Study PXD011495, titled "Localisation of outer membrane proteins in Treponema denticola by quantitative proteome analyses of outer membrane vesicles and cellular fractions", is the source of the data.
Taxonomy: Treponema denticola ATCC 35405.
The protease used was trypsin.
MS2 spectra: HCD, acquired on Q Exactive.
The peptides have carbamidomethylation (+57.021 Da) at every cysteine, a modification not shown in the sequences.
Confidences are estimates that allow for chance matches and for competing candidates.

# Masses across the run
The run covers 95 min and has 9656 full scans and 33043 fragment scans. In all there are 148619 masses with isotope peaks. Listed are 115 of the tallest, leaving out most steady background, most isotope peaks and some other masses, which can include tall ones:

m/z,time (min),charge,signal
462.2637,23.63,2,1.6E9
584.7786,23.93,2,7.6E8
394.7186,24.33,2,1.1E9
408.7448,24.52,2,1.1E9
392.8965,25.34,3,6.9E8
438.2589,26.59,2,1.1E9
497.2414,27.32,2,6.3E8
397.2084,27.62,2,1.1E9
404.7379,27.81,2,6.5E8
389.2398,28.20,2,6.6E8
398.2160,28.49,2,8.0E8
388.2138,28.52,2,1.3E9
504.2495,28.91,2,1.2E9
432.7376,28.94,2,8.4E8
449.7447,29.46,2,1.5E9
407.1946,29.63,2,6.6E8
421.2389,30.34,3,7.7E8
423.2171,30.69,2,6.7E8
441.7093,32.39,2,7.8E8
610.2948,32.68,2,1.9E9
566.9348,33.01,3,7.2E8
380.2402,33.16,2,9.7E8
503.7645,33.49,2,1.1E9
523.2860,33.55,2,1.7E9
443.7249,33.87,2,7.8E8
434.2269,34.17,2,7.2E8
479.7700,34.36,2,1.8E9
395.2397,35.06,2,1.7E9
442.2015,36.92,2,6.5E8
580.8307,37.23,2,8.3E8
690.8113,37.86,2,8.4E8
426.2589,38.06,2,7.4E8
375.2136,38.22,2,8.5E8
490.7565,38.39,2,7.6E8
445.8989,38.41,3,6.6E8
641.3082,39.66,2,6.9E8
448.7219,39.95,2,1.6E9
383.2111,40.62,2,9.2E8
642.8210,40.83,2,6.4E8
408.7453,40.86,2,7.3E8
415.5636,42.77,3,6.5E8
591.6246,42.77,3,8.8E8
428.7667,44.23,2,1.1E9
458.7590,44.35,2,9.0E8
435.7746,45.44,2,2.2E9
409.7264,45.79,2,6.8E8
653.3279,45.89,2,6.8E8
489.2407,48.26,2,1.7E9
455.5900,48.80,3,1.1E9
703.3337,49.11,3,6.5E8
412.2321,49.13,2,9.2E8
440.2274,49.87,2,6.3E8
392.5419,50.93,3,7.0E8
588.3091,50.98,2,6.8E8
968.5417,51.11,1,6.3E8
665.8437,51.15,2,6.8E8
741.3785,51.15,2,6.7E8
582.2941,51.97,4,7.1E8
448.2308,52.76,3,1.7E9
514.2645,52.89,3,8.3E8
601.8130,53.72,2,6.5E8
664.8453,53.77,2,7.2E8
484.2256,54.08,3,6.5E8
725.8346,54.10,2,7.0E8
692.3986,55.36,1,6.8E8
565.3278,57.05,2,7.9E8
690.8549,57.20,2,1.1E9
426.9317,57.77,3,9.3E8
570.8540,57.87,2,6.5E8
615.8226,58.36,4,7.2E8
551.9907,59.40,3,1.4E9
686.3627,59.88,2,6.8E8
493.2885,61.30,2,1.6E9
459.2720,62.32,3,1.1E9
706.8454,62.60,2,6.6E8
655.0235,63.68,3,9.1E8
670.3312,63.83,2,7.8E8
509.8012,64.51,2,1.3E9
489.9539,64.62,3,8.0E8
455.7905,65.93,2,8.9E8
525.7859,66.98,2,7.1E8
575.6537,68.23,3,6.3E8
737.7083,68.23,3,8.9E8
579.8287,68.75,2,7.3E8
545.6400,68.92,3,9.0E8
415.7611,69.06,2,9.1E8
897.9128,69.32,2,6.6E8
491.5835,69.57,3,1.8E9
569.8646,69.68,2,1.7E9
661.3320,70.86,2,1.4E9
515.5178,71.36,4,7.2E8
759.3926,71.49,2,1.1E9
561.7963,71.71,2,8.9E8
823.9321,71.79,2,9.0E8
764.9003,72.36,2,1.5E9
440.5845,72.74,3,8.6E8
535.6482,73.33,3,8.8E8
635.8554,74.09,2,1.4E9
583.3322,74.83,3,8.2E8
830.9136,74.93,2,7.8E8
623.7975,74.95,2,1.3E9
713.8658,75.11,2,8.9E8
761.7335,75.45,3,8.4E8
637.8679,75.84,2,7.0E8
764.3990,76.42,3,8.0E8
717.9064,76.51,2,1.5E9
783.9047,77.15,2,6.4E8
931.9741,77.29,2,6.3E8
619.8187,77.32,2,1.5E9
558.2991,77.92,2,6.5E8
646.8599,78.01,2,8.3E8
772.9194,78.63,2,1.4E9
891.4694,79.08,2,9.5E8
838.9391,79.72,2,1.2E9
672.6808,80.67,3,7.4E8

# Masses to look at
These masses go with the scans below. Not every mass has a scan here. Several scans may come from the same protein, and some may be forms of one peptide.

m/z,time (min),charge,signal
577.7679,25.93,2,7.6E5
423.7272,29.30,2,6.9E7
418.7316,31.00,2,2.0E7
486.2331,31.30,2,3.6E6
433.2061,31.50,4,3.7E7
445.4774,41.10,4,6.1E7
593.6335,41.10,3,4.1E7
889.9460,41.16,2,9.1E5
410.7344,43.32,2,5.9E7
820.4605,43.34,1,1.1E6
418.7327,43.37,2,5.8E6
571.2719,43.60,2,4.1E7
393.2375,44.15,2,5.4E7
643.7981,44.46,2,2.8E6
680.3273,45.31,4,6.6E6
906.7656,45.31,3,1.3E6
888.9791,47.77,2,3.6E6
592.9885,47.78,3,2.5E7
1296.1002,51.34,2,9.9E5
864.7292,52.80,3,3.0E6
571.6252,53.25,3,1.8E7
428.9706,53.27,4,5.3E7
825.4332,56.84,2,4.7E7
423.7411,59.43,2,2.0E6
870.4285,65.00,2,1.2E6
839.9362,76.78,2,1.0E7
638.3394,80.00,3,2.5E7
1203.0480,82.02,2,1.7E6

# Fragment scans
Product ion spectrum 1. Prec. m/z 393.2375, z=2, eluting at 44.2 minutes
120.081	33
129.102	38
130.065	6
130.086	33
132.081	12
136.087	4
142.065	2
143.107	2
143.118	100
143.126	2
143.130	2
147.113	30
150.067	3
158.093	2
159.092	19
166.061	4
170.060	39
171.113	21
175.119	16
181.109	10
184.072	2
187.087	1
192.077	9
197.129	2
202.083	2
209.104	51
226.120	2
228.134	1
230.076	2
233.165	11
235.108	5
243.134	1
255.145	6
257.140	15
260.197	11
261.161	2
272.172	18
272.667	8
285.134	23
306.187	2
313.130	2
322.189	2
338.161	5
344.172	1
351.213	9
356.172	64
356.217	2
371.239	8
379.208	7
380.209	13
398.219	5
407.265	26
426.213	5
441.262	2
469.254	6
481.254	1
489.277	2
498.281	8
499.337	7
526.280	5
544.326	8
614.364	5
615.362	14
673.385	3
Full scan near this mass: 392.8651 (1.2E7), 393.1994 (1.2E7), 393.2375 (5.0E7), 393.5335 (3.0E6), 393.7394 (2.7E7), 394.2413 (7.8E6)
Matches:
1. GLAHFLK	very strong, 98%
Peak labels: 147.113: y1, 260.197: y2, 407.265: y3, 544.326: y4, 272.667: y4(2+), 615.362: y5, 171.113: b2, 379.208: b4, 526.280: b5, 129.102: y1-H2O, 130.086: y1-NH3, 356.217: y6-NH3(2+), 143.118: a2, 351.213: a4, 498.281: a5, 322.189: internal-LAH, 356.172: internal-AHF, 398.219: internal-HFL, 469.254: internal-LAHF, 120.081: immonium F

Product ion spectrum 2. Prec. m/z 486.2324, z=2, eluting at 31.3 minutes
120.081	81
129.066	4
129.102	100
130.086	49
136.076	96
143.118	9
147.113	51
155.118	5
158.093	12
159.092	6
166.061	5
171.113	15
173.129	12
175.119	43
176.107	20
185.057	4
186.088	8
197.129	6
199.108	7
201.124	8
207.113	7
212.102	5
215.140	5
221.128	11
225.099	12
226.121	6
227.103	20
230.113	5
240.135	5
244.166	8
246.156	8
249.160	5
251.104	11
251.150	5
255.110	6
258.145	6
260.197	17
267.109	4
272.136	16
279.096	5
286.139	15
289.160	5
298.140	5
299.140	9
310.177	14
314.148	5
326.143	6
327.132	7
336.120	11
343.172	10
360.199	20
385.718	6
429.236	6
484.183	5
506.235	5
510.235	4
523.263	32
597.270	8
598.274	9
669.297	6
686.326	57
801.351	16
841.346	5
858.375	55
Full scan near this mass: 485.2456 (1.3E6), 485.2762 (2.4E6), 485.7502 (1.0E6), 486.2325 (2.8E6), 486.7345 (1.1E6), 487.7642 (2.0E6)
Matches:
1. IGDYYANR	very strong, 99%
Peak labels: 175.119: y1, 289.160: y2, 360.199: y3, 523.263: y4, 686.326: y5, 801.351: y6, 858.375: y7, 171.113: b2, 286.139: b3, 158.093: y1-NH3, 272.136: y2-NH3, 343.172: y3-NH3, 506.235: y4-NH3, 669.297: y5-NH3, 841.346: y7-NH3, 143.118: a2, 258.145: a3, 186.088: internal-AN, 251.104: internal-DY-CO, 279.096: internal-DY, 299.140: internal-YY-CO, 327.132: internal-YY, 336.120: internal-GDY, 136.076: immonium Y

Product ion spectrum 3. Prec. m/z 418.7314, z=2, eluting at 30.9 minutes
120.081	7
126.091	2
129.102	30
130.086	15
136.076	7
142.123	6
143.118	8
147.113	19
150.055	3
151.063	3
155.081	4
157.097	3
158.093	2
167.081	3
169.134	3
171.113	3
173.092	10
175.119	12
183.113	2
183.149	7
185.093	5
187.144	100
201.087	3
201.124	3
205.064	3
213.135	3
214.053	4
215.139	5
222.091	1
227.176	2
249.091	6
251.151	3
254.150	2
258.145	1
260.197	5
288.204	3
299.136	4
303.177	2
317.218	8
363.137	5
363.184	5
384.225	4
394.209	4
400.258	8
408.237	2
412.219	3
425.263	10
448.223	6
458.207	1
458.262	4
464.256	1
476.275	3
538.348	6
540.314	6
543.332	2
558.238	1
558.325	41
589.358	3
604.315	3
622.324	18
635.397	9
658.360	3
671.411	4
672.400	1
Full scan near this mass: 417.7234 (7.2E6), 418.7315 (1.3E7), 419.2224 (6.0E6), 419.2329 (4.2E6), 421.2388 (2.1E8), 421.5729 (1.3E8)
Matches:
1. TLGTM(+15.99)GLK	very strong, 99%
Peak labels: 147.113: y1, 260.197: y2, 317.218: y3, 464.256: y4, 622.324: y6, 215.139: b2, 129.102: y1-H2O, 130.086: y1-NH3, 400.258: y4-CH4SO, 558.325: y6-CH4SO, 604.315: y6-H2O, 671.411: y7-CH4SO, 254.150: b3-H2O, 187.144: a2

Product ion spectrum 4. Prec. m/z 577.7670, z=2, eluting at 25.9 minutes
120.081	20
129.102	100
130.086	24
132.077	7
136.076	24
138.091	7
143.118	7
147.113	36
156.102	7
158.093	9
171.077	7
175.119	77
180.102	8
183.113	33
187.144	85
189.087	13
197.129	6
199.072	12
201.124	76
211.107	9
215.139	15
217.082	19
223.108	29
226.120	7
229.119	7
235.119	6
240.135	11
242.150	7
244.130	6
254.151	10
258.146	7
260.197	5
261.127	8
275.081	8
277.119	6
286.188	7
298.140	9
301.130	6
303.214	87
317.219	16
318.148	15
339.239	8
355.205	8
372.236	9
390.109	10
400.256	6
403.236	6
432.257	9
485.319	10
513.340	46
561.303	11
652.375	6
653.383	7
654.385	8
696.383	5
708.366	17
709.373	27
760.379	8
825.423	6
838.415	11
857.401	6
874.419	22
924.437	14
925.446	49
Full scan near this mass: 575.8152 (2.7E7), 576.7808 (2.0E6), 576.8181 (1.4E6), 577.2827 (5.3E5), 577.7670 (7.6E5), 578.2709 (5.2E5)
Matches: none found

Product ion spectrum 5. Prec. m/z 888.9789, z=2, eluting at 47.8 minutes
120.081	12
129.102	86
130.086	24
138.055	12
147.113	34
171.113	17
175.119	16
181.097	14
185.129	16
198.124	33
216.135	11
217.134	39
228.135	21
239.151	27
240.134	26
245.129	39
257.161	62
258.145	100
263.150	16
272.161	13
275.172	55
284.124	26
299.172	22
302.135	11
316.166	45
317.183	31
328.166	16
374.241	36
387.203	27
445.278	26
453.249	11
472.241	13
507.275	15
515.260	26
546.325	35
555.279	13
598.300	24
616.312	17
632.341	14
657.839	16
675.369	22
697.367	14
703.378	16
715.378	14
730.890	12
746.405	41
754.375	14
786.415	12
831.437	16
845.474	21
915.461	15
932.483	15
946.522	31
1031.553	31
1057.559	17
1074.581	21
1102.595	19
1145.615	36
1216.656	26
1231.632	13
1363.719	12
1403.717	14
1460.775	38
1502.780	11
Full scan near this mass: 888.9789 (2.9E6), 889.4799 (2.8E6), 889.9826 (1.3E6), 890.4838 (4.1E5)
Matches:
1. KSTPFAAQTVAETAVQK	very strong, 99%
Peak labels: 147.113: y1, 275.172: y2, 374.241: y3, 445.278: y4, 546.325: y5, 675.369: y6, 746.405: y7, 845.474: y8, 946.522: y9, 1074.581: y10, 1145.615: y11, 1216.656: y12, 1363.719: y13, 1460.775: y14, 730.890: y14(2+), 216.135: b2, 317.183: b3, 632.341: b6, 703.378: b7, 831.437: b8, 932.483: b9, 1031.553: b10, 1102.595: b11, 1231.632: b12, 1403.717: b14, 1502.780: b15, 129.102: y1-H2O, 130.086: y1-NH3, 257.161: y2-H2O, 258.145: y2-NH3, 1057.559: y10-NH3, 198.124: b2-H2O, 299.172: b3-H2O, 915.461: b9-NH3, 507.275: b10-H2O(2+), 657.839: b13-H2O(2+), 171.113: internal-VA, 217.134: internal-PF-CO, 228.135: internal-VQ, 245.129: internal-PF, 272.161: internal-TVA, 284.124: internal-AET-H2O, 302.135: internal-AET, 316.166: internal-PFA, 387.203: internal-PFAA, 515.260: internal-PFAAQ, 616.312: internal-PFAAQT, 120.081: immonium F

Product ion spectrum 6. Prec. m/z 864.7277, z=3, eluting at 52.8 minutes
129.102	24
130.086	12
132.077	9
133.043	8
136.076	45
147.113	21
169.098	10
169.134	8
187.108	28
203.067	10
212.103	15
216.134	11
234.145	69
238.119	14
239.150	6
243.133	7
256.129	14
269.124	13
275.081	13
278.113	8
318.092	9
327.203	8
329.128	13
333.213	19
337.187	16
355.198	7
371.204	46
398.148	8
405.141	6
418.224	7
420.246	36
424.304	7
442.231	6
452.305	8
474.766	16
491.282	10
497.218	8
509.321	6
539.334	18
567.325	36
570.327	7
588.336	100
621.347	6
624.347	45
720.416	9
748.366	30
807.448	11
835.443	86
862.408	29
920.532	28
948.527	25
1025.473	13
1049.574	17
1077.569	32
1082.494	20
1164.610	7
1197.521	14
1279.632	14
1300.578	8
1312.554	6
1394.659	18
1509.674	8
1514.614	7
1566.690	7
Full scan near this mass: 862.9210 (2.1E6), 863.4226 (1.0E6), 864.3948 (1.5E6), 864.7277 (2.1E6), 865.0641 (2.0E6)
Matches:
1. DVRPVGPNLESDDN(+0.98)GYNCPASVSK via the M+1 peak	strong, 90%
Peak labels: 147.113: y1, 234.145: y2, 333.213: y3, 420.246: y4, 491.282: y5, 588.336: y6, 748.366: y7, 862.408: y8, 1025.473: y9, 1082.494: y10, 1197.521: y11, 1312.554: y12, 1514.614: y14, 371.204: b3, 567.325: b5, 624.347: b6, 835.443: b8, 418.224: b8(2+), 948.527: b9, 474.766: b9(2+), 1077.569: b10, 1164.610: b11, 1279.632: b12, 1394.659: b13, 1509.674: b14, 1566.690: b15, 129.102: y1-H2O, 130.086: y1-NH3, 216.134: y2-H2O, 570.327: y6-H2O, 187.108: a2, 539.334: a5, 807.448: a8, 920.532: a9, 1049.574: a10, 169.098: internal-PA, 203.067: internal-SD, 212.103: internal-PN, 238.119: internal-PAS-H2O, 243.133: internal-LE, 256.129: internal-PAS, 269.124: internal-GPN, 275.081: internal-NC, 278.113: internal-YN, 318.092: internal-SDD, 329.128: internal-CPA, 355.198: internal-PASV, 442.231: internal-PASVS, 133.043: immonium C(cam), 136.076: immonium Y

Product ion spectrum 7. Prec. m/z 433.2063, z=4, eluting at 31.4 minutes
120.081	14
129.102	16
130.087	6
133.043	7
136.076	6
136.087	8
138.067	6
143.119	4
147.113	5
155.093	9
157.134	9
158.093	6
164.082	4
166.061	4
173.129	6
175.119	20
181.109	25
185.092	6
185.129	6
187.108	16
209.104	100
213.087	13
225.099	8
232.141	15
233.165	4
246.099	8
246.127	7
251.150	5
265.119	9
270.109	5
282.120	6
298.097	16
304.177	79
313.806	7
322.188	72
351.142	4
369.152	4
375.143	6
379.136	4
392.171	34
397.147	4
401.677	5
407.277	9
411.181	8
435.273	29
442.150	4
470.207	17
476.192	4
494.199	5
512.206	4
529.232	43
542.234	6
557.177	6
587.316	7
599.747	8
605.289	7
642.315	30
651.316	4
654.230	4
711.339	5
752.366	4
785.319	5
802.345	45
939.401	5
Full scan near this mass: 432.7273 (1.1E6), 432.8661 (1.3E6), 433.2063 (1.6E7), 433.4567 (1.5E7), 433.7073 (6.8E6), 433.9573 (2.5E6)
Matches:
1. HAIIPDGSHCIHCGR	very strong, 99%
Peak labels: 175.119: y1, 232.141: y2, 392.171: y3, 529.232: y4, 265.119: y4(2+), 642.315: y5, 802.345: y6, 401.677: y6(2+), 939.401: y7, 470.207: y7(2+), 313.806: y7(3+), 542.234: y9(2+), 599.747: y10(2+), 209.104: b2, 322.188: b3, 435.273: b4, 158.093: y1-NH3, 375.143: y3-NH3, 512.206: y4-NH3, 785.319: y6-NH3, 304.177: b3-H2O, 181.109: a2, 407.277: a4, 157.134: internal-AI-CO, 185.092: internal-PD-CO, 185.129: internal-AI, 213.087: internal-PD, 225.099: internal-SH, 251.150: internal-IH, 270.109: internal-PDG, 282.120: internal-GSH, 298.097: internal-HC, 397.147: internal-DGSH, 411.181: internal-HCI, 442.150: internal-GSHC, 494.199: internal-PDGSH, 654.230: internal-PDGSHC, 133.043: immonium C(cam)

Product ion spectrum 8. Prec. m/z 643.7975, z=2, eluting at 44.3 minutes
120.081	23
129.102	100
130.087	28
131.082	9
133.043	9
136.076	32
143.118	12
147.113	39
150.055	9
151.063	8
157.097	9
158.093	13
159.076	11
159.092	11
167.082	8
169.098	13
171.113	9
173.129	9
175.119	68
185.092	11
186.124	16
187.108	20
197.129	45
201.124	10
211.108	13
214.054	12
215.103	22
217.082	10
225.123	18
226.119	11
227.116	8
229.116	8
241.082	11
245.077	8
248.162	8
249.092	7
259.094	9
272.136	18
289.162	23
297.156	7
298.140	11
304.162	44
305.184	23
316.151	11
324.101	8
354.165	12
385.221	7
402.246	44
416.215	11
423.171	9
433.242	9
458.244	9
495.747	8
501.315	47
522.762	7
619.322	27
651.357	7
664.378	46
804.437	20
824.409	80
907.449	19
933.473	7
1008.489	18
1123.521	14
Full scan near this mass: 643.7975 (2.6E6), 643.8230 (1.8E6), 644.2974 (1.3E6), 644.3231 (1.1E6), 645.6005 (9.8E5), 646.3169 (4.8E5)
Matches:
1. VDTM(+15.99)CYVLNR	very strong, 99%
Peak labels: 175.119: y1, 289.162: y2, 402.246: y3, 501.315: y4, 664.378: y5, 824.409: y6, 215.103: b2, 316.151: b3, 158.093: y1-NH3, 272.136: y2-NH3, 385.221: y3-NH3, 907.449: y7-CH4SO, 1008.489: y8-CH4SO, 1123.521: y9-CH4SO, 298.140: b3-H2O, 187.108: a2, 423.171: internal-CYV, 133.043: immonium C(cam), 136.076: immonium Y

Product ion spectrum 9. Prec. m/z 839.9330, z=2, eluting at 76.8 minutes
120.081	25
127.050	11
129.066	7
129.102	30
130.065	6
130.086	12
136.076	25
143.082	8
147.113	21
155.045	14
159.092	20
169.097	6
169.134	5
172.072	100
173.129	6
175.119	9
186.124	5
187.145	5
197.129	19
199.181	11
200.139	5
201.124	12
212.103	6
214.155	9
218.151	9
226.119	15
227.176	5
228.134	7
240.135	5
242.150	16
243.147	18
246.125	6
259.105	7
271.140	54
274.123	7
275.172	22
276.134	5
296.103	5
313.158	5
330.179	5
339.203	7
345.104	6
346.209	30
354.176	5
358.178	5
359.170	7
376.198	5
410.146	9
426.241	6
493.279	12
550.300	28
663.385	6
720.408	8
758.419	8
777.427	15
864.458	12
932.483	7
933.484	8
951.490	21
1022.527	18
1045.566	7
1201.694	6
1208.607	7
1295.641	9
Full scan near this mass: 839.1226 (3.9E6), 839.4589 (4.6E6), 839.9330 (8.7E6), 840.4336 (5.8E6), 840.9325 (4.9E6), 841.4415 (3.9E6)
Matches:
1. GNVLSWASSGGLGFAGAK	very strong, 99%
Peak labels: 147.113: y1, 218.151: y2, 275.172: y3, 346.209: y4, 493.279: y5, 550.300: y6, 663.385: y7, 720.408: y8, 777.427: y9, 864.458: y10, 951.490: y11, 1022.527: y12, 1208.607: y13, 1295.641: y14, 172.072: b2, 271.140: b3, 129.102: y1-H2O, 130.086: y1-NH3, 200.139: y2-H2O, 201.124: y2-NH3, 933.484: y11-H2O, 155.045: b2-NH3, 243.147: a3, 129.066: internal-AG, 228.134: internal-GGL, 276.134: internal-GFA, 120.081: immonium F, 159.092: immonium W

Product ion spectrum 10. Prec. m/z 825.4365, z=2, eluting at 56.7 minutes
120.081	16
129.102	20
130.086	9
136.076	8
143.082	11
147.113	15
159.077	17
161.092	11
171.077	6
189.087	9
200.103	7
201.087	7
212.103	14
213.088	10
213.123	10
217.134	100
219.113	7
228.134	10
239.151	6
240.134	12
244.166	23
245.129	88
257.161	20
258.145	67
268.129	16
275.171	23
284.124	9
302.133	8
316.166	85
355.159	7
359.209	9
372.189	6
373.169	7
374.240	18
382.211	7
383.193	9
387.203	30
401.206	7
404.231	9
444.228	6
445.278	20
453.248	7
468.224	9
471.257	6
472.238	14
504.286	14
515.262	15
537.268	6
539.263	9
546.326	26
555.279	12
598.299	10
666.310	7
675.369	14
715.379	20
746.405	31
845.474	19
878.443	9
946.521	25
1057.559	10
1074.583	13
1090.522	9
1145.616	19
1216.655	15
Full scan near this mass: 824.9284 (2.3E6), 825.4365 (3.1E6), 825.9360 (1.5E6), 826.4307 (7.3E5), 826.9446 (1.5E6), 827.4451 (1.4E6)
Matches:
1. STPFAAQTVAETAVQK via the M+1 peak	very strong, 99%
Peak labels: 147.113: y1, 275.171: y2, 374.240: y3, 445.278: y4, 546.326: y5, 675.369: y6, 746.405: y7, 845.474: y8, 946.521: y9, 1074.583: y10, 1145.616: y11, 1216.655: y12, 189.087: b2, 129.102: y1-H2O, 130.086: y1-NH3, 257.161: y2-H2O, 1057.559: y10-NH3, 171.077: b2-H2O, 268.129: b3-H2O, 161.092: a2, 258.145: a3, 284.124: internal-AET-H2O, 302.133: internal-AET, 316.166: internal-PFA, 372.189: internal-AAQT, 387.203: internal-PFAA, 401.206: internal-TVAE, 515.262: internal-PFAAQ, 120.081: immonium F

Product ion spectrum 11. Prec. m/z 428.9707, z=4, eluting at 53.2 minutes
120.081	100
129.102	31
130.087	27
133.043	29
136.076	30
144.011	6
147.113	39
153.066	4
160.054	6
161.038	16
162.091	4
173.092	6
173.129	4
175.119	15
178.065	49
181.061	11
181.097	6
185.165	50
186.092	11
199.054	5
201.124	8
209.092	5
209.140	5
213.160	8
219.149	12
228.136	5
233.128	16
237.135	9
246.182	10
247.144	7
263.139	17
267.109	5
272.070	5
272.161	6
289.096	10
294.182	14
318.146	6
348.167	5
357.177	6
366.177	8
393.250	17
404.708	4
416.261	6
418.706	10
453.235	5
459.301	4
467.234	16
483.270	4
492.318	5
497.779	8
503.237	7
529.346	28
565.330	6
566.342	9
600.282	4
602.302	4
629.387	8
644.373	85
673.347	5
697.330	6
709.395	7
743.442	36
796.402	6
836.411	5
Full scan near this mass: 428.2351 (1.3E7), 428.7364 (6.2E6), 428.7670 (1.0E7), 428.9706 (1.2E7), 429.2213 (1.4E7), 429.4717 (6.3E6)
Matches:
1. CQPYGLHEVHVFVK	very strong, 99%
Peak labels: 147.113: y1, 246.182: y2, 393.250: y3, 492.318: y4, 497.779: y8(2+), 289.096: b2, 129.102: y1-H2O, 130.087: y1-NH3, 272.070: b2-NH3, 133.043: a1, 318.146: internal-PYG, 348.167: internal-HEV-H2O, 366.177: internal-HEV, 483.270: internal-VHVF, 503.237: internal-HEVH, 697.330: internal-PYGLHE, 120.081: immonium F, 136.076: immonium Y

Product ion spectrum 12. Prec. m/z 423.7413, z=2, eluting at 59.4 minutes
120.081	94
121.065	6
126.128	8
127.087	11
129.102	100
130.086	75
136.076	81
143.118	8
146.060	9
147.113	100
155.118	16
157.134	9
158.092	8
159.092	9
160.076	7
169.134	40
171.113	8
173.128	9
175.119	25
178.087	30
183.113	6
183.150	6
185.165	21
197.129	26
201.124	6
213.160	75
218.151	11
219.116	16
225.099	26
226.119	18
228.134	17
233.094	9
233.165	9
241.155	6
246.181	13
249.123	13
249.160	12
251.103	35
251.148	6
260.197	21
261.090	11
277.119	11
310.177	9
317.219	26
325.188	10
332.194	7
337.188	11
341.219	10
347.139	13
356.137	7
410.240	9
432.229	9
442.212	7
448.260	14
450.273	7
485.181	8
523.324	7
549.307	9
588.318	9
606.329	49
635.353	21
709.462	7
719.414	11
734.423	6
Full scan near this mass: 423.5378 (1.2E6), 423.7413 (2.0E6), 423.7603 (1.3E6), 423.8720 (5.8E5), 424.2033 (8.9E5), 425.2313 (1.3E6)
Against scan 3, the neutral mass is about 10.02 Da heavier. The peaks in common include scan 3's y1, y2 and y3.
Matches:
1. (+26.02)-TLGTMGLK	strong, 85%
Peak labels: 147.113: y1, 260.197: y2, 317.219: y3, 448.260: y4, 549.307: y5, 606.329: y6, 719.414: y7, 241.155: b2, 129.102: y1-H2O, 130.086: y1-NH3, 588.318: y6-H2O, 213.160: a2, 347.139: internal-GTMG

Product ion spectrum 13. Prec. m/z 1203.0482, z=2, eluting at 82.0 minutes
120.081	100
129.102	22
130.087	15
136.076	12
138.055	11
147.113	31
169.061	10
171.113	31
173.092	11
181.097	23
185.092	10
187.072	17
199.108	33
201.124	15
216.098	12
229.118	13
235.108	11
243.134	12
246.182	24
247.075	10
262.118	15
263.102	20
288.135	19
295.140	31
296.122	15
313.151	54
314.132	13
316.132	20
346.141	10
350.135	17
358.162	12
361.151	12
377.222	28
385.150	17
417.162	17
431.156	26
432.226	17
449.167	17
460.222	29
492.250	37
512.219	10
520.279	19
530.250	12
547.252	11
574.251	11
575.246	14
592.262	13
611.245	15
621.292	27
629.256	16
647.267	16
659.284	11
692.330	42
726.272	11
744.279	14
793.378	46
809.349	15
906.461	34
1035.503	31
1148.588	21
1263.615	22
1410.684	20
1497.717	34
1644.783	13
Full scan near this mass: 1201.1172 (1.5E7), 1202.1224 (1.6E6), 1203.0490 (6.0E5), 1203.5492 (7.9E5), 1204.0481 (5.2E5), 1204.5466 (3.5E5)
Matches:
1. EGFDPTNFSFDIELTAEDMVK	very strong, 99%
Peak labels: 147.113: y1, 246.182: y2, 377.222: y3, 492.250: y4, 621.292: y5, 692.330: y6, 793.378: y7, 906.461: y8, 1035.503: y9, 1148.588: y10, 1263.615: y11, 1410.684: y12, 1497.717: y13, 1644.783: y14, 187.072: b2, 449.167: b4, 647.267: b6, 129.102: y1-H2O, 130.087: y1-NH3, 169.061: b2-H2O, 316.132: b3-H2O, 431.156: b4-H2O, 629.256: b6-H2O, 744.279: b7-NH3, 171.113: internal-PT-CO, 173.092: internal-TA, 181.097: internal-PT-H2O, 199.108: internal-PT, 201.124: internal-DI-CO, 216.098: internal-TN, 229.118: internal-DI, 235.108: internal-FS, 243.134: internal-IE, 247.075: internal-DM, 262.118: internal-NF, 263.102: internal-FD, 295.140: internal-PTN-H2O, 313.151: internal-PTN, 346.141: internal-DMV, 350.135: internal-SFD, 358.162: internal-DIE, 417.162: internal-TAED, 460.222: internal-PTNF, 547.252: internal-PTNFS, 120.081: immonium F

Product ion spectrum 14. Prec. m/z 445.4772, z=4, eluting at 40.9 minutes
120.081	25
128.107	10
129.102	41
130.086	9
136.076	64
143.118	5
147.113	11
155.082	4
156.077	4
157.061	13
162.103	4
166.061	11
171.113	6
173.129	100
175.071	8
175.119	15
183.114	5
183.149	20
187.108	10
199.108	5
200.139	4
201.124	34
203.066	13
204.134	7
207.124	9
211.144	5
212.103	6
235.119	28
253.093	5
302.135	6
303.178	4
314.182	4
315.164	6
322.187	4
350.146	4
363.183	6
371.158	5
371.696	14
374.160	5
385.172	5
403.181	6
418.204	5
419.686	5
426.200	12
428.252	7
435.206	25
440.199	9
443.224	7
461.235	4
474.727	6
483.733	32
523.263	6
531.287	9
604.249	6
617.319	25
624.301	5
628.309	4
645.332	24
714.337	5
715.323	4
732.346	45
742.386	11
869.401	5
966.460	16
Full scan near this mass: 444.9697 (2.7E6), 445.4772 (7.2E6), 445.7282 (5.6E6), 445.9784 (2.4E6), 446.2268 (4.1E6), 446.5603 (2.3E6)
Matches:
1. SISDVTPIPHN(+0.98)GCRPK	strong, 90%
Peak labels: 147.113: y1, 617.319: y5, 732.346: y6, 869.401: y7, 435.206: y7(2+), 966.460: y8, 483.733: y8(2+), 201.124: b2, 403.181: b4, 129.102: y1-H2O, 130.086: y1-NH3, 715.323: y6-NH3, 183.114: b2-H2O, 385.172: b4-H2O, 173.129: a2, 302.135: internal-SDV, 350.146: internal-PHN(+0.98), 374.160: internal-GCR

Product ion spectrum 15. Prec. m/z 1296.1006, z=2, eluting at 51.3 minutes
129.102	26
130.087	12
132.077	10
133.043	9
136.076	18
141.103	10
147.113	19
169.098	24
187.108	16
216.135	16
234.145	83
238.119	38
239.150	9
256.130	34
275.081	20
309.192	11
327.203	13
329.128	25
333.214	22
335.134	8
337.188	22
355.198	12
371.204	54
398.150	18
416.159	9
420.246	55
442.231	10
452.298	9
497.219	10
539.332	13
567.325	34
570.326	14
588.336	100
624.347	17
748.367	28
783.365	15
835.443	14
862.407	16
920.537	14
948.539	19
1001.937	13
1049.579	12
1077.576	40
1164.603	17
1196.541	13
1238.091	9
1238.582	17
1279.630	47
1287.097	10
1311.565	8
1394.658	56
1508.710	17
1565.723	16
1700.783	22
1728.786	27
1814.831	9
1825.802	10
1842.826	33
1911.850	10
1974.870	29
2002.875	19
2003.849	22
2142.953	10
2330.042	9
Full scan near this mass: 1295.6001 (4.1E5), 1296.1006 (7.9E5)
Matches:
1. DVRPVGPNLESDDNGYNCPASVSK via the M+1 peak	very strong, 99%
Peak labels: 147.113: y1, 234.145: y2, 333.214: y3, 420.246: y4, 588.336: y6, 748.367: y7, 862.407: y8, 1196.541: y11, 1311.565: y12, 1238.091: y23(2+), 371.204: b3, 567.325: b5, 624.347: b6, 835.443: b8, 1077.576: b10, 1164.603: b11, 1279.630: b12, 1394.658: b13, 1508.710: b14, 1565.723: b15, 783.365: b15(2+), 1728.786: b16, 1842.826: b17, 2002.875: b18, 1001.937: b18(2+), 129.102: y1-H2O, 130.087: y1-NH3, 216.135: y2-H2O, 570.326: y6-H2O, 1825.802: b17-NH3, 187.108: a2, 539.332: a5, 1049.579: a10, 1700.783: a16, 1814.831: a17, 1974.870: a18, 141.103: internal-PA-CO, 169.098: internal-PA, 238.119: internal-PAS-H2O, 256.130: internal-PAS, 275.081: internal-NC, 329.128: internal-CPA, 335.134: internal-NGY, 355.198: internal-PASV, 416.159: internal-CPAS, 442.231: internal-PASVS, 452.298: internal-VRPV, 133.043: immonium C(cam), 136.076: immonium Y, 1238.582: y23(2+) iso1

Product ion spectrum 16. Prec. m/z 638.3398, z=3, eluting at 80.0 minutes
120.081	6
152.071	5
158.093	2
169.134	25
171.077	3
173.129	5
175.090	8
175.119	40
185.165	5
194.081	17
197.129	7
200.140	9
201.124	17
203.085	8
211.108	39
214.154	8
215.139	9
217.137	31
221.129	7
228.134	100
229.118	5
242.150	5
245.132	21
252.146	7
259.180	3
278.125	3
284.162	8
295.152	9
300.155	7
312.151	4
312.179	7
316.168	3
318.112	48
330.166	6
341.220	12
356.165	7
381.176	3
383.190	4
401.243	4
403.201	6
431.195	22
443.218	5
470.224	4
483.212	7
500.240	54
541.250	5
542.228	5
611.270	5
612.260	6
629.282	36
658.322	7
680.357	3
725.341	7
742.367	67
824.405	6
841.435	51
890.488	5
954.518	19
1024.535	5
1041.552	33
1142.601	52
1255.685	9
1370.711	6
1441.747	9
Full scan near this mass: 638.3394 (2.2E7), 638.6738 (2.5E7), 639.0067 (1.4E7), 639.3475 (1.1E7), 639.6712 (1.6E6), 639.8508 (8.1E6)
Matches:
1. VQIMADITSLVIEGMHR	very strong, 99%
Peak labels: 175.119: y1, 312.179: y2, 443.218: y3, 500.240: y4, 629.282: y5, 742.367: y6, 841.435: y7, 954.518: y8, 1041.552: y9, 1142.601: y10, 1255.685: y11, 1370.711: y12, 1441.747: y13, 228.134: b2, 341.220: b3, 658.322: b6, 158.093: y1-NH3, 295.152: y2-NH3, 483.212: y4-NH3, 611.270: y5-H2O, 612.260: y5-NH3, 725.341: y6-NH3, 824.405: y7-NH3, 1024.535: y9-NH3, 211.108: b2-NH3, 200.140: a2, 173.129: internal-SL-CO, 175.090: internal-MA-CO, 197.129: internal-IT-H2O, 201.124: internal-SL, 203.085: internal-MA, 214.154: internal-QI-CO, 215.139: internal-IT, 217.137: internal-IM-CO, 229.118: internal-DI, 242.150: internal-QI, 245.132: internal-IM, 300.155: internal-ADI, 316.168: internal-IMA, 318.112: internal-MAD, 330.166: internal-DIT, 401.243: internal-TSLV, 431.195: internal-IMAD

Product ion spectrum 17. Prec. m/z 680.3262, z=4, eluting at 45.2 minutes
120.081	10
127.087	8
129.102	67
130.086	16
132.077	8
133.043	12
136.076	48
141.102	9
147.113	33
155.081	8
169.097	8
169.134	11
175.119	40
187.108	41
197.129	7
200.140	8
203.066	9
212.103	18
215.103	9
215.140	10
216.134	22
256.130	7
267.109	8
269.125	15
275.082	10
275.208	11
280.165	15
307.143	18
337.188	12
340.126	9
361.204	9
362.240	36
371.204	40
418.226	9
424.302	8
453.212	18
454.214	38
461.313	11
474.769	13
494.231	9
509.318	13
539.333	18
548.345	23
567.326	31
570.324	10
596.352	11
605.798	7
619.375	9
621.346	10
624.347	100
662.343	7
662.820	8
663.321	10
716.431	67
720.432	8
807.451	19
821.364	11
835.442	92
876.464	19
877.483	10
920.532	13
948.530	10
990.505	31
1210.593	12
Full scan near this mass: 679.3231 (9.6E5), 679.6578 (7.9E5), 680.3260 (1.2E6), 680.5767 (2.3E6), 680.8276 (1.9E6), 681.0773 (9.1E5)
Matches:
1. DVRPVGPNLESDDNGYNCPASVSKK	very strong, 99%
Peak labels: 147.113: y1, 275.208: y2, 362.240: y3, 461.313: y4, 548.345: y5, 619.375: y6, 716.431: y7, 876.464: y8, 990.505: y9, 1210.593: y11, 605.798: y11(2+), 662.820: y12(2+), 821.364: y15(2+), 215.103: b2, 371.204: b3, 567.326: b5, 624.347: b6, 361.204: b7(2+), 835.442: b8, 418.226: b8(2+), 948.530: b9, 474.769: b9(2+), 129.102: y1-H2O, 130.086: y1-NH3, 187.108: a2, 539.333: a5, 596.352: a6, 807.451: a8, 920.532: a9, 127.087: internal-GP-CO, 141.102: internal-PA-CO, 155.081: internal-GP, 169.097: internal-PA, 169.134: internal-PV-CO, 197.129: internal-PV, 203.066: internal-SD, 212.103: internal-PN, 216.134: internal-SK, 256.130: internal-PAS, 269.125: internal-GPN, 275.082: internal-NC, 570.324: internal-PASVSK, 133.043: immonium C(cam), 136.076: immonium Y, 663.321: y12(2+) iso1

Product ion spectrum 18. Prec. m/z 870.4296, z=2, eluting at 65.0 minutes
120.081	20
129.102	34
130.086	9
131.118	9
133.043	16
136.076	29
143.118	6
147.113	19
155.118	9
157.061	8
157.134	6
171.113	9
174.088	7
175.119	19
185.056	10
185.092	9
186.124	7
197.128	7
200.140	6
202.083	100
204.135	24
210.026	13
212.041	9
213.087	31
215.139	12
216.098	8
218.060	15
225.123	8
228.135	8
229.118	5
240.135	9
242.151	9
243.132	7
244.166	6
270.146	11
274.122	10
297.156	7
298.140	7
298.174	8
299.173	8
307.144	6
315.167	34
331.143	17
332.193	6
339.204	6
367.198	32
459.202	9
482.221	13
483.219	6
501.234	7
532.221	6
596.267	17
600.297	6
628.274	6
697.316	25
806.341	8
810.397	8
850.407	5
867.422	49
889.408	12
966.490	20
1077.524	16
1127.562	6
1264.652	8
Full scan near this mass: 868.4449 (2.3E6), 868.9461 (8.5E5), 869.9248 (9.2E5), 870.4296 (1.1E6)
Matches:
1. SNLCGLQVGLTNDYGK via the M+1 peak	very strong, 99%
Peak labels: 147.113: y1, 204.135: y2, 367.198: y3, 482.221: y4, 596.267: y5, 697.316: y6, 810.397: y7, 867.422: y8, 966.490: y9, 1264.652: y12, 202.083: b2, 315.167: b3, 532.221: b5, 129.102: y1-H2O, 130.086: y1-NH3, 186.124: y2-H2O, 1077.524: y10-NH3, 185.056: b2-NH3, 297.156: b3-H2O, 298.140: b3-NH3, 628.274: b6-NH3, 174.088: a2, 143.118: internal-GL-CO, 171.113: internal-GL, 197.128: internal-LT-H2O, 200.140: internal-NL-CO, 215.139: internal-LT, 216.098: internal-TN, 218.060: internal-CG, 228.135: internal-NL, 242.151: internal-LQ, 274.122: internal-LC, 299.173: internal-GLQ, 331.143: internal-LCG, 459.202: internal-CGLQ, 133.043: immonium C(cam), 136.076: immonium Y

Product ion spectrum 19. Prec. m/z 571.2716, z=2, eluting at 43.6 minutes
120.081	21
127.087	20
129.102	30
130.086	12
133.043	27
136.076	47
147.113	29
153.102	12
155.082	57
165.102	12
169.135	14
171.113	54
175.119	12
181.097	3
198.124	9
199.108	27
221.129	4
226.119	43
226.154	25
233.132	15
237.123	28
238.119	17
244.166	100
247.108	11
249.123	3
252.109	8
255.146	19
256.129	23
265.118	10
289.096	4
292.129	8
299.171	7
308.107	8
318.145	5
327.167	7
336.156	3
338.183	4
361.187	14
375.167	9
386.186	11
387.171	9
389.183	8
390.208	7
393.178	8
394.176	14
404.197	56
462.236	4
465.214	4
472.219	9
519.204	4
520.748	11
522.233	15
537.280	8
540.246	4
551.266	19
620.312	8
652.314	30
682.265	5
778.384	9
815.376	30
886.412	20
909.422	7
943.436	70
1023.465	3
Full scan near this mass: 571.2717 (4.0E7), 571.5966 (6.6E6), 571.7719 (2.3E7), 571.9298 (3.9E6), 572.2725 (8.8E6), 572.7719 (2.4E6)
Matches:
1. TPGAYTFCPK	very strong, 99%
Peak labels: 147.113: y1, 244.166: y2, 404.197: y3, 551.266: y4, 652.314: y5, 815.376: y6, 886.412: y7, 943.436: y8, 472.219: y8(2+), 520.748: y9(2+), 199.108: b2, 256.129: b3, 327.167: b4, 129.102: y1-H2O, 130.086: y1-NH3, 226.154: y2-H2O, 386.186: y3-H2O, 387.171: y3-NH3, 318.145: y5-NH3(2+), 1023.465: y9-NH3, 181.097: b2-H2O, 238.119: b3-H2O, 171.113: a2, 299.171: a4, 127.087: internal-PG-CO, 155.082: internal-PG, 221.129: internal-TF-CO, 226.119: internal-PGA, 237.123: internal-YT-CO, 247.108: internal-YT-H2O, 249.123: internal-TF, 265.118: internal-YT, 292.129: internal-GAY, 308.107: internal-FC, 336.156: internal-AYT, 389.183: internal-PGAY, 393.178: internal-GAYT, 120.081: immonium F, 133.043: immonium C(cam), 136.076: immonium Y

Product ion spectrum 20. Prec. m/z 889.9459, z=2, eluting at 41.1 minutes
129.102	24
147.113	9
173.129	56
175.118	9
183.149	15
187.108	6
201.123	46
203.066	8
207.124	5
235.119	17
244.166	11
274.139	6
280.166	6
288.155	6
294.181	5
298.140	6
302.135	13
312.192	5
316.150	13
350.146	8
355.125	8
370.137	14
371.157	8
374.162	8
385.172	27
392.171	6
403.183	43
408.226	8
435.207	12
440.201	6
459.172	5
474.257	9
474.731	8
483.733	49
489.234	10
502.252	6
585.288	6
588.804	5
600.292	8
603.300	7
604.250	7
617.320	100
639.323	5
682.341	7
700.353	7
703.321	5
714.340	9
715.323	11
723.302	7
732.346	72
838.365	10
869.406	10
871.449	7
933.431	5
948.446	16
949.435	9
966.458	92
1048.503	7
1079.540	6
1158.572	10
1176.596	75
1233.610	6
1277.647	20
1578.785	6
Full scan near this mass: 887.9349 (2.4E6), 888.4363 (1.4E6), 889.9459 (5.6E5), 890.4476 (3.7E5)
The same neutral mass as scan 14, at another charge and at about the same time. Recurring here: scan 14's b2, b4, y1, y5, y6, y7, y8 and y8(2+).
Matches:
1. SISDVTPIPHN(+0.98)GCRPK	very strong, 99%
Peak labels: 147.113: y1, 244.166: y2, 617.320: y5, 732.346: y6, 869.406: y7, 966.458: y8, 483.733: y8(2+), 1079.540: y9, 1176.596: y10, 588.804: y10(2+), 1277.647: y11, 639.323: y11(2+), 1578.785: y14, 201.123: b2, 288.155: b3, 403.183: b4, 502.252: b5, 603.300: b6, 700.353: b7, 129.102: y1-H2O, 600.292: y5-NH3, 715.323: y6-NH3, 949.435: y8-NH3, 385.172: b4-H2O, 585.288: b6-H2O, 682.341: b7-H2O, 173.129: a2, 474.257: a5, 203.066: internal-SD, 207.124: internal-PH-CO, 235.119: internal-PH, 294.181: internal-TPI-H2O, 298.140: internal-ISD-H2O, 302.135: internal-SDV, 312.192: internal-TPI, 316.150: internal-ISD, 350.146: internal-PHN(+0.98), 374.162: internal-GCR, 723.302: internal-PHN(+0.98)GCR

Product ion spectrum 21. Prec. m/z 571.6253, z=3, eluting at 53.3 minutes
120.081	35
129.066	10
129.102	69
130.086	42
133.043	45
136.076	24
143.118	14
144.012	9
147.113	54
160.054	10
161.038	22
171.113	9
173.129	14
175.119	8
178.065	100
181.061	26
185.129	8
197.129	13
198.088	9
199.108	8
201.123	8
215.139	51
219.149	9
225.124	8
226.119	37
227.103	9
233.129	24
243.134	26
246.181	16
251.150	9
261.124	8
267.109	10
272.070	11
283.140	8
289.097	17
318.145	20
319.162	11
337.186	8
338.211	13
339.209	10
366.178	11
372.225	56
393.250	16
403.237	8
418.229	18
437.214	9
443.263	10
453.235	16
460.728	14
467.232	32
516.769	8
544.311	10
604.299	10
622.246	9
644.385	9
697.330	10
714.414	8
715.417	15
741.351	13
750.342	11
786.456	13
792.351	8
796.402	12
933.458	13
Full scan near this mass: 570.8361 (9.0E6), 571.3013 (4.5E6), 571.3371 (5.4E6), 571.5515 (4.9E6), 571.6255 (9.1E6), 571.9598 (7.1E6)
Same neutral mass as scan 11, in a different charge state and at about the same time. The peaks in common include scan 11's b2, y1, y2 and y3.
Matches:
1. CQPYGLHEVHVFVK	strong, 90%
Peak labels: 147.113: y1, 246.181: y2, 393.250: y3, 197.129: y3(2+), 289.097: b2, 129.102: y1-H2O, 130.086: y1-NH3, 272.070: b2-NH3, 133.043: a1, 318.145: internal-PYG, 366.178: internal-HEV, 437.214: internal-GLHE, 697.330: internal-PYGLHE, 120.081: immonium F, 136.076: immonium Y

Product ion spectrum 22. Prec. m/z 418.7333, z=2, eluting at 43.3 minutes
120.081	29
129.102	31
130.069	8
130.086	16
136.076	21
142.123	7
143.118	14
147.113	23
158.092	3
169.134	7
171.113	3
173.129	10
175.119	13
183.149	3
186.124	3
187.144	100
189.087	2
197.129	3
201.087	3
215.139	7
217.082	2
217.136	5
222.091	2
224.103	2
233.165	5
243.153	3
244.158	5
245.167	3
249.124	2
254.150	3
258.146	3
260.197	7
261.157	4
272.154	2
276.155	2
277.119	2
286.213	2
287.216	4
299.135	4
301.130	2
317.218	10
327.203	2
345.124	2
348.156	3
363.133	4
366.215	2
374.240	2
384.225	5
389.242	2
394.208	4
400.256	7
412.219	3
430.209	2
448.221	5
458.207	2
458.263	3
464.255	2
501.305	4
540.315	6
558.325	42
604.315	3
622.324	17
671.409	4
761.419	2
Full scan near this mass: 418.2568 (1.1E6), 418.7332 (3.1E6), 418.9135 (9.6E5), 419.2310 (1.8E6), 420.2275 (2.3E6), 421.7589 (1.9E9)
Same precursor as scan 3, but 12 min later. Recurring here: that scan's b2, y1, y2, y3, y4 and y6.
Matches:
1. TLGTM(+15.99)GLK	very strong, 99%
Peak labels: 147.113: y1, 260.197: y2, 317.218: y3, 464.255: y4, 622.324: y6, 215.139: b2, 129.102: y1-H2O, 130.086: y1-NH3, 400.256: y4-CH4SO, 501.305: y5-CH4SO, 558.325: y6-CH4SO, 604.315: y6-H2O, 671.409: y7-CH4SO, 197.129: b2-H2O, 254.150: b3-H2O, 187.144: a2, 363.133: internal-GTM(+15.99)G

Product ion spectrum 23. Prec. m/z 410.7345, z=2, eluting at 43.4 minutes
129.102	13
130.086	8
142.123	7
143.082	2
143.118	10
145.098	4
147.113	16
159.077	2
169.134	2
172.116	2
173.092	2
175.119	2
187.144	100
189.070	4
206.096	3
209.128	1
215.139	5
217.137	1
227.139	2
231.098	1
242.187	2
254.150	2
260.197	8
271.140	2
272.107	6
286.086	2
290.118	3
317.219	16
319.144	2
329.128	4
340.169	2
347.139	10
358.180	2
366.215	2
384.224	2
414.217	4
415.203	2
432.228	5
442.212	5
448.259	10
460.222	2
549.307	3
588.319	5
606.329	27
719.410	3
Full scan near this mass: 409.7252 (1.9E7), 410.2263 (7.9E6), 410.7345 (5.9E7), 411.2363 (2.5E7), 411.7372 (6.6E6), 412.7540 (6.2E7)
Against scan 3, the neutral mass is about 15.99 Da lighter. The peaks in common include scan 3's b2, y1, y2 and y3. Shifted by that mass: that scan's y4 to 448.259, y6 to 606.329.
Matches:
1. TLGTMGLK	very strong, 99%
Peak labels: 147.113: y1, 260.197: y2, 317.219: y3, 448.259: y4, 549.307: y5, 606.329: y6, 719.410: y7, 215.139: b2, 129.102: y1-H2O, 130.086: y1-NH3, 242.187: y2-H2O, 588.319: y6-H2O, 254.150: b3-H2O, 187.144: a2, 159.077: internal-GT, 189.070: internal-MG, 272.107: internal-GTM-H2O, 290.118: internal-GTM, 347.139: internal-GTMG

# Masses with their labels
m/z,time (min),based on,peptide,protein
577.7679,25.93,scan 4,unlabelled,-
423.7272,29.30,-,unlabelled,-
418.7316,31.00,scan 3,TLGTM(+15.99)GLK,rpsK
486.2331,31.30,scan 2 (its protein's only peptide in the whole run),IGDYYANR,TPR domain protein (Q73KZ5) (rests on one peptide)
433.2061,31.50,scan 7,HAIIPDGSHCIHCGR,Uncharacterized protein (Q73NP9)
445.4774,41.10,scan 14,SISDVTPIPHN(+0.98)GCRPK,rpsK
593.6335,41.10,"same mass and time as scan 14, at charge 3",SISDVTPIPHN(+0.98)GCRPK,rpsK
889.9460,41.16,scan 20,SISDVTPIPHN(+0.98)GCRPK,rpsK
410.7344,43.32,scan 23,TLGTMGLK,rpsK
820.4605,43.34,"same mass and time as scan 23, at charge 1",TLGTMGLK,rpsK
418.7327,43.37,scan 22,TLGTM(+15.99)GLK,rpsK
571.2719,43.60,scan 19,TPGAYTFCPK,Late competence development protein ComFB (Q73MV1)
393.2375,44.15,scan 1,GLAHFLK,Late competence development protein ComFB (Q73MV1)
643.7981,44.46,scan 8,VDTM(+15.99)CYVLNR,Late competence development protein ComFB (Q73MV1)
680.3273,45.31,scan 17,DVRPVGPNLESDDNGYNCPASVSKK,Uncharacterized protein (Q73NP9)
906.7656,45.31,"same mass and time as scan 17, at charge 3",DVRPVGPNLESDDNGYNCPASVSKK,Uncharacterized protein (Q73NP9)
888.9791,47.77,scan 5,KSTPFAAQTVAETAVQK,rpsK
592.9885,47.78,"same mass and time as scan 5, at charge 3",KSTPFAAQTVAETAVQK,rpsK
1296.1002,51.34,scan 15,DVRPVGPNLESDDNGYNCPASVSK via the M+1 peak,Uncharacterized protein (Q73NP9)
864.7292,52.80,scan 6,DVRPVGPNLESDDN(+0.98)GYNCPASVSK via the M+1 peak,Uncharacterized protein (Q73NP9)
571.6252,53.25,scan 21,CQPYGLHEVHVFVK,rpsK
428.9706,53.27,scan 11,CQPYGLHEVHVFVK,rpsK
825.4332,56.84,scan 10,STPFAAQTVAETAVQK via the M+1 peak,rpsK
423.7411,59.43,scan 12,(+26.02)-TLGTMGLK,rpsK
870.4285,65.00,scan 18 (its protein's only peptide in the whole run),SNLCGLQVGLTNDYGK via the M+1 peak,"Acetyltransferase, GNAT family (Q73R69) (rests on one peptide)"
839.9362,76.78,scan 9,GNVLSWASSGGLGFAGAK,rpsK
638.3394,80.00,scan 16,VQIMADITSLVIEGMHR,Late competence development protein ComFB (Q73MV1)
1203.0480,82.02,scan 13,EGFDPTNFSFDIELTAEDMVK,Late competence development protein ComFB (Q73MV1)

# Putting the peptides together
- Scans 1, 8, 13, 16 and 19: 5 peptides of Late competence development protein ComFB (TDE_1406, Q73MV1). These scans cover residues 39-48, 59-65, 72-88, 159-168 and 190-210 of its 233 residues.
- Scans 3, 5, 9, 10, 11, 12, 14, 20, 21, 22 and 23: 6 peptides of Small ribosomal subunit protein uS11 (rpsK, Q73PK9). These scans cover residues 36-84, 96-103 and 106-121 of its 126 residues.
- Scans 6, 7, 15 and 17: 3 peptides of Uncharacterized protein (TDE_1103, Q73NP9). These scans cover residues 9-48 of its 76 residues.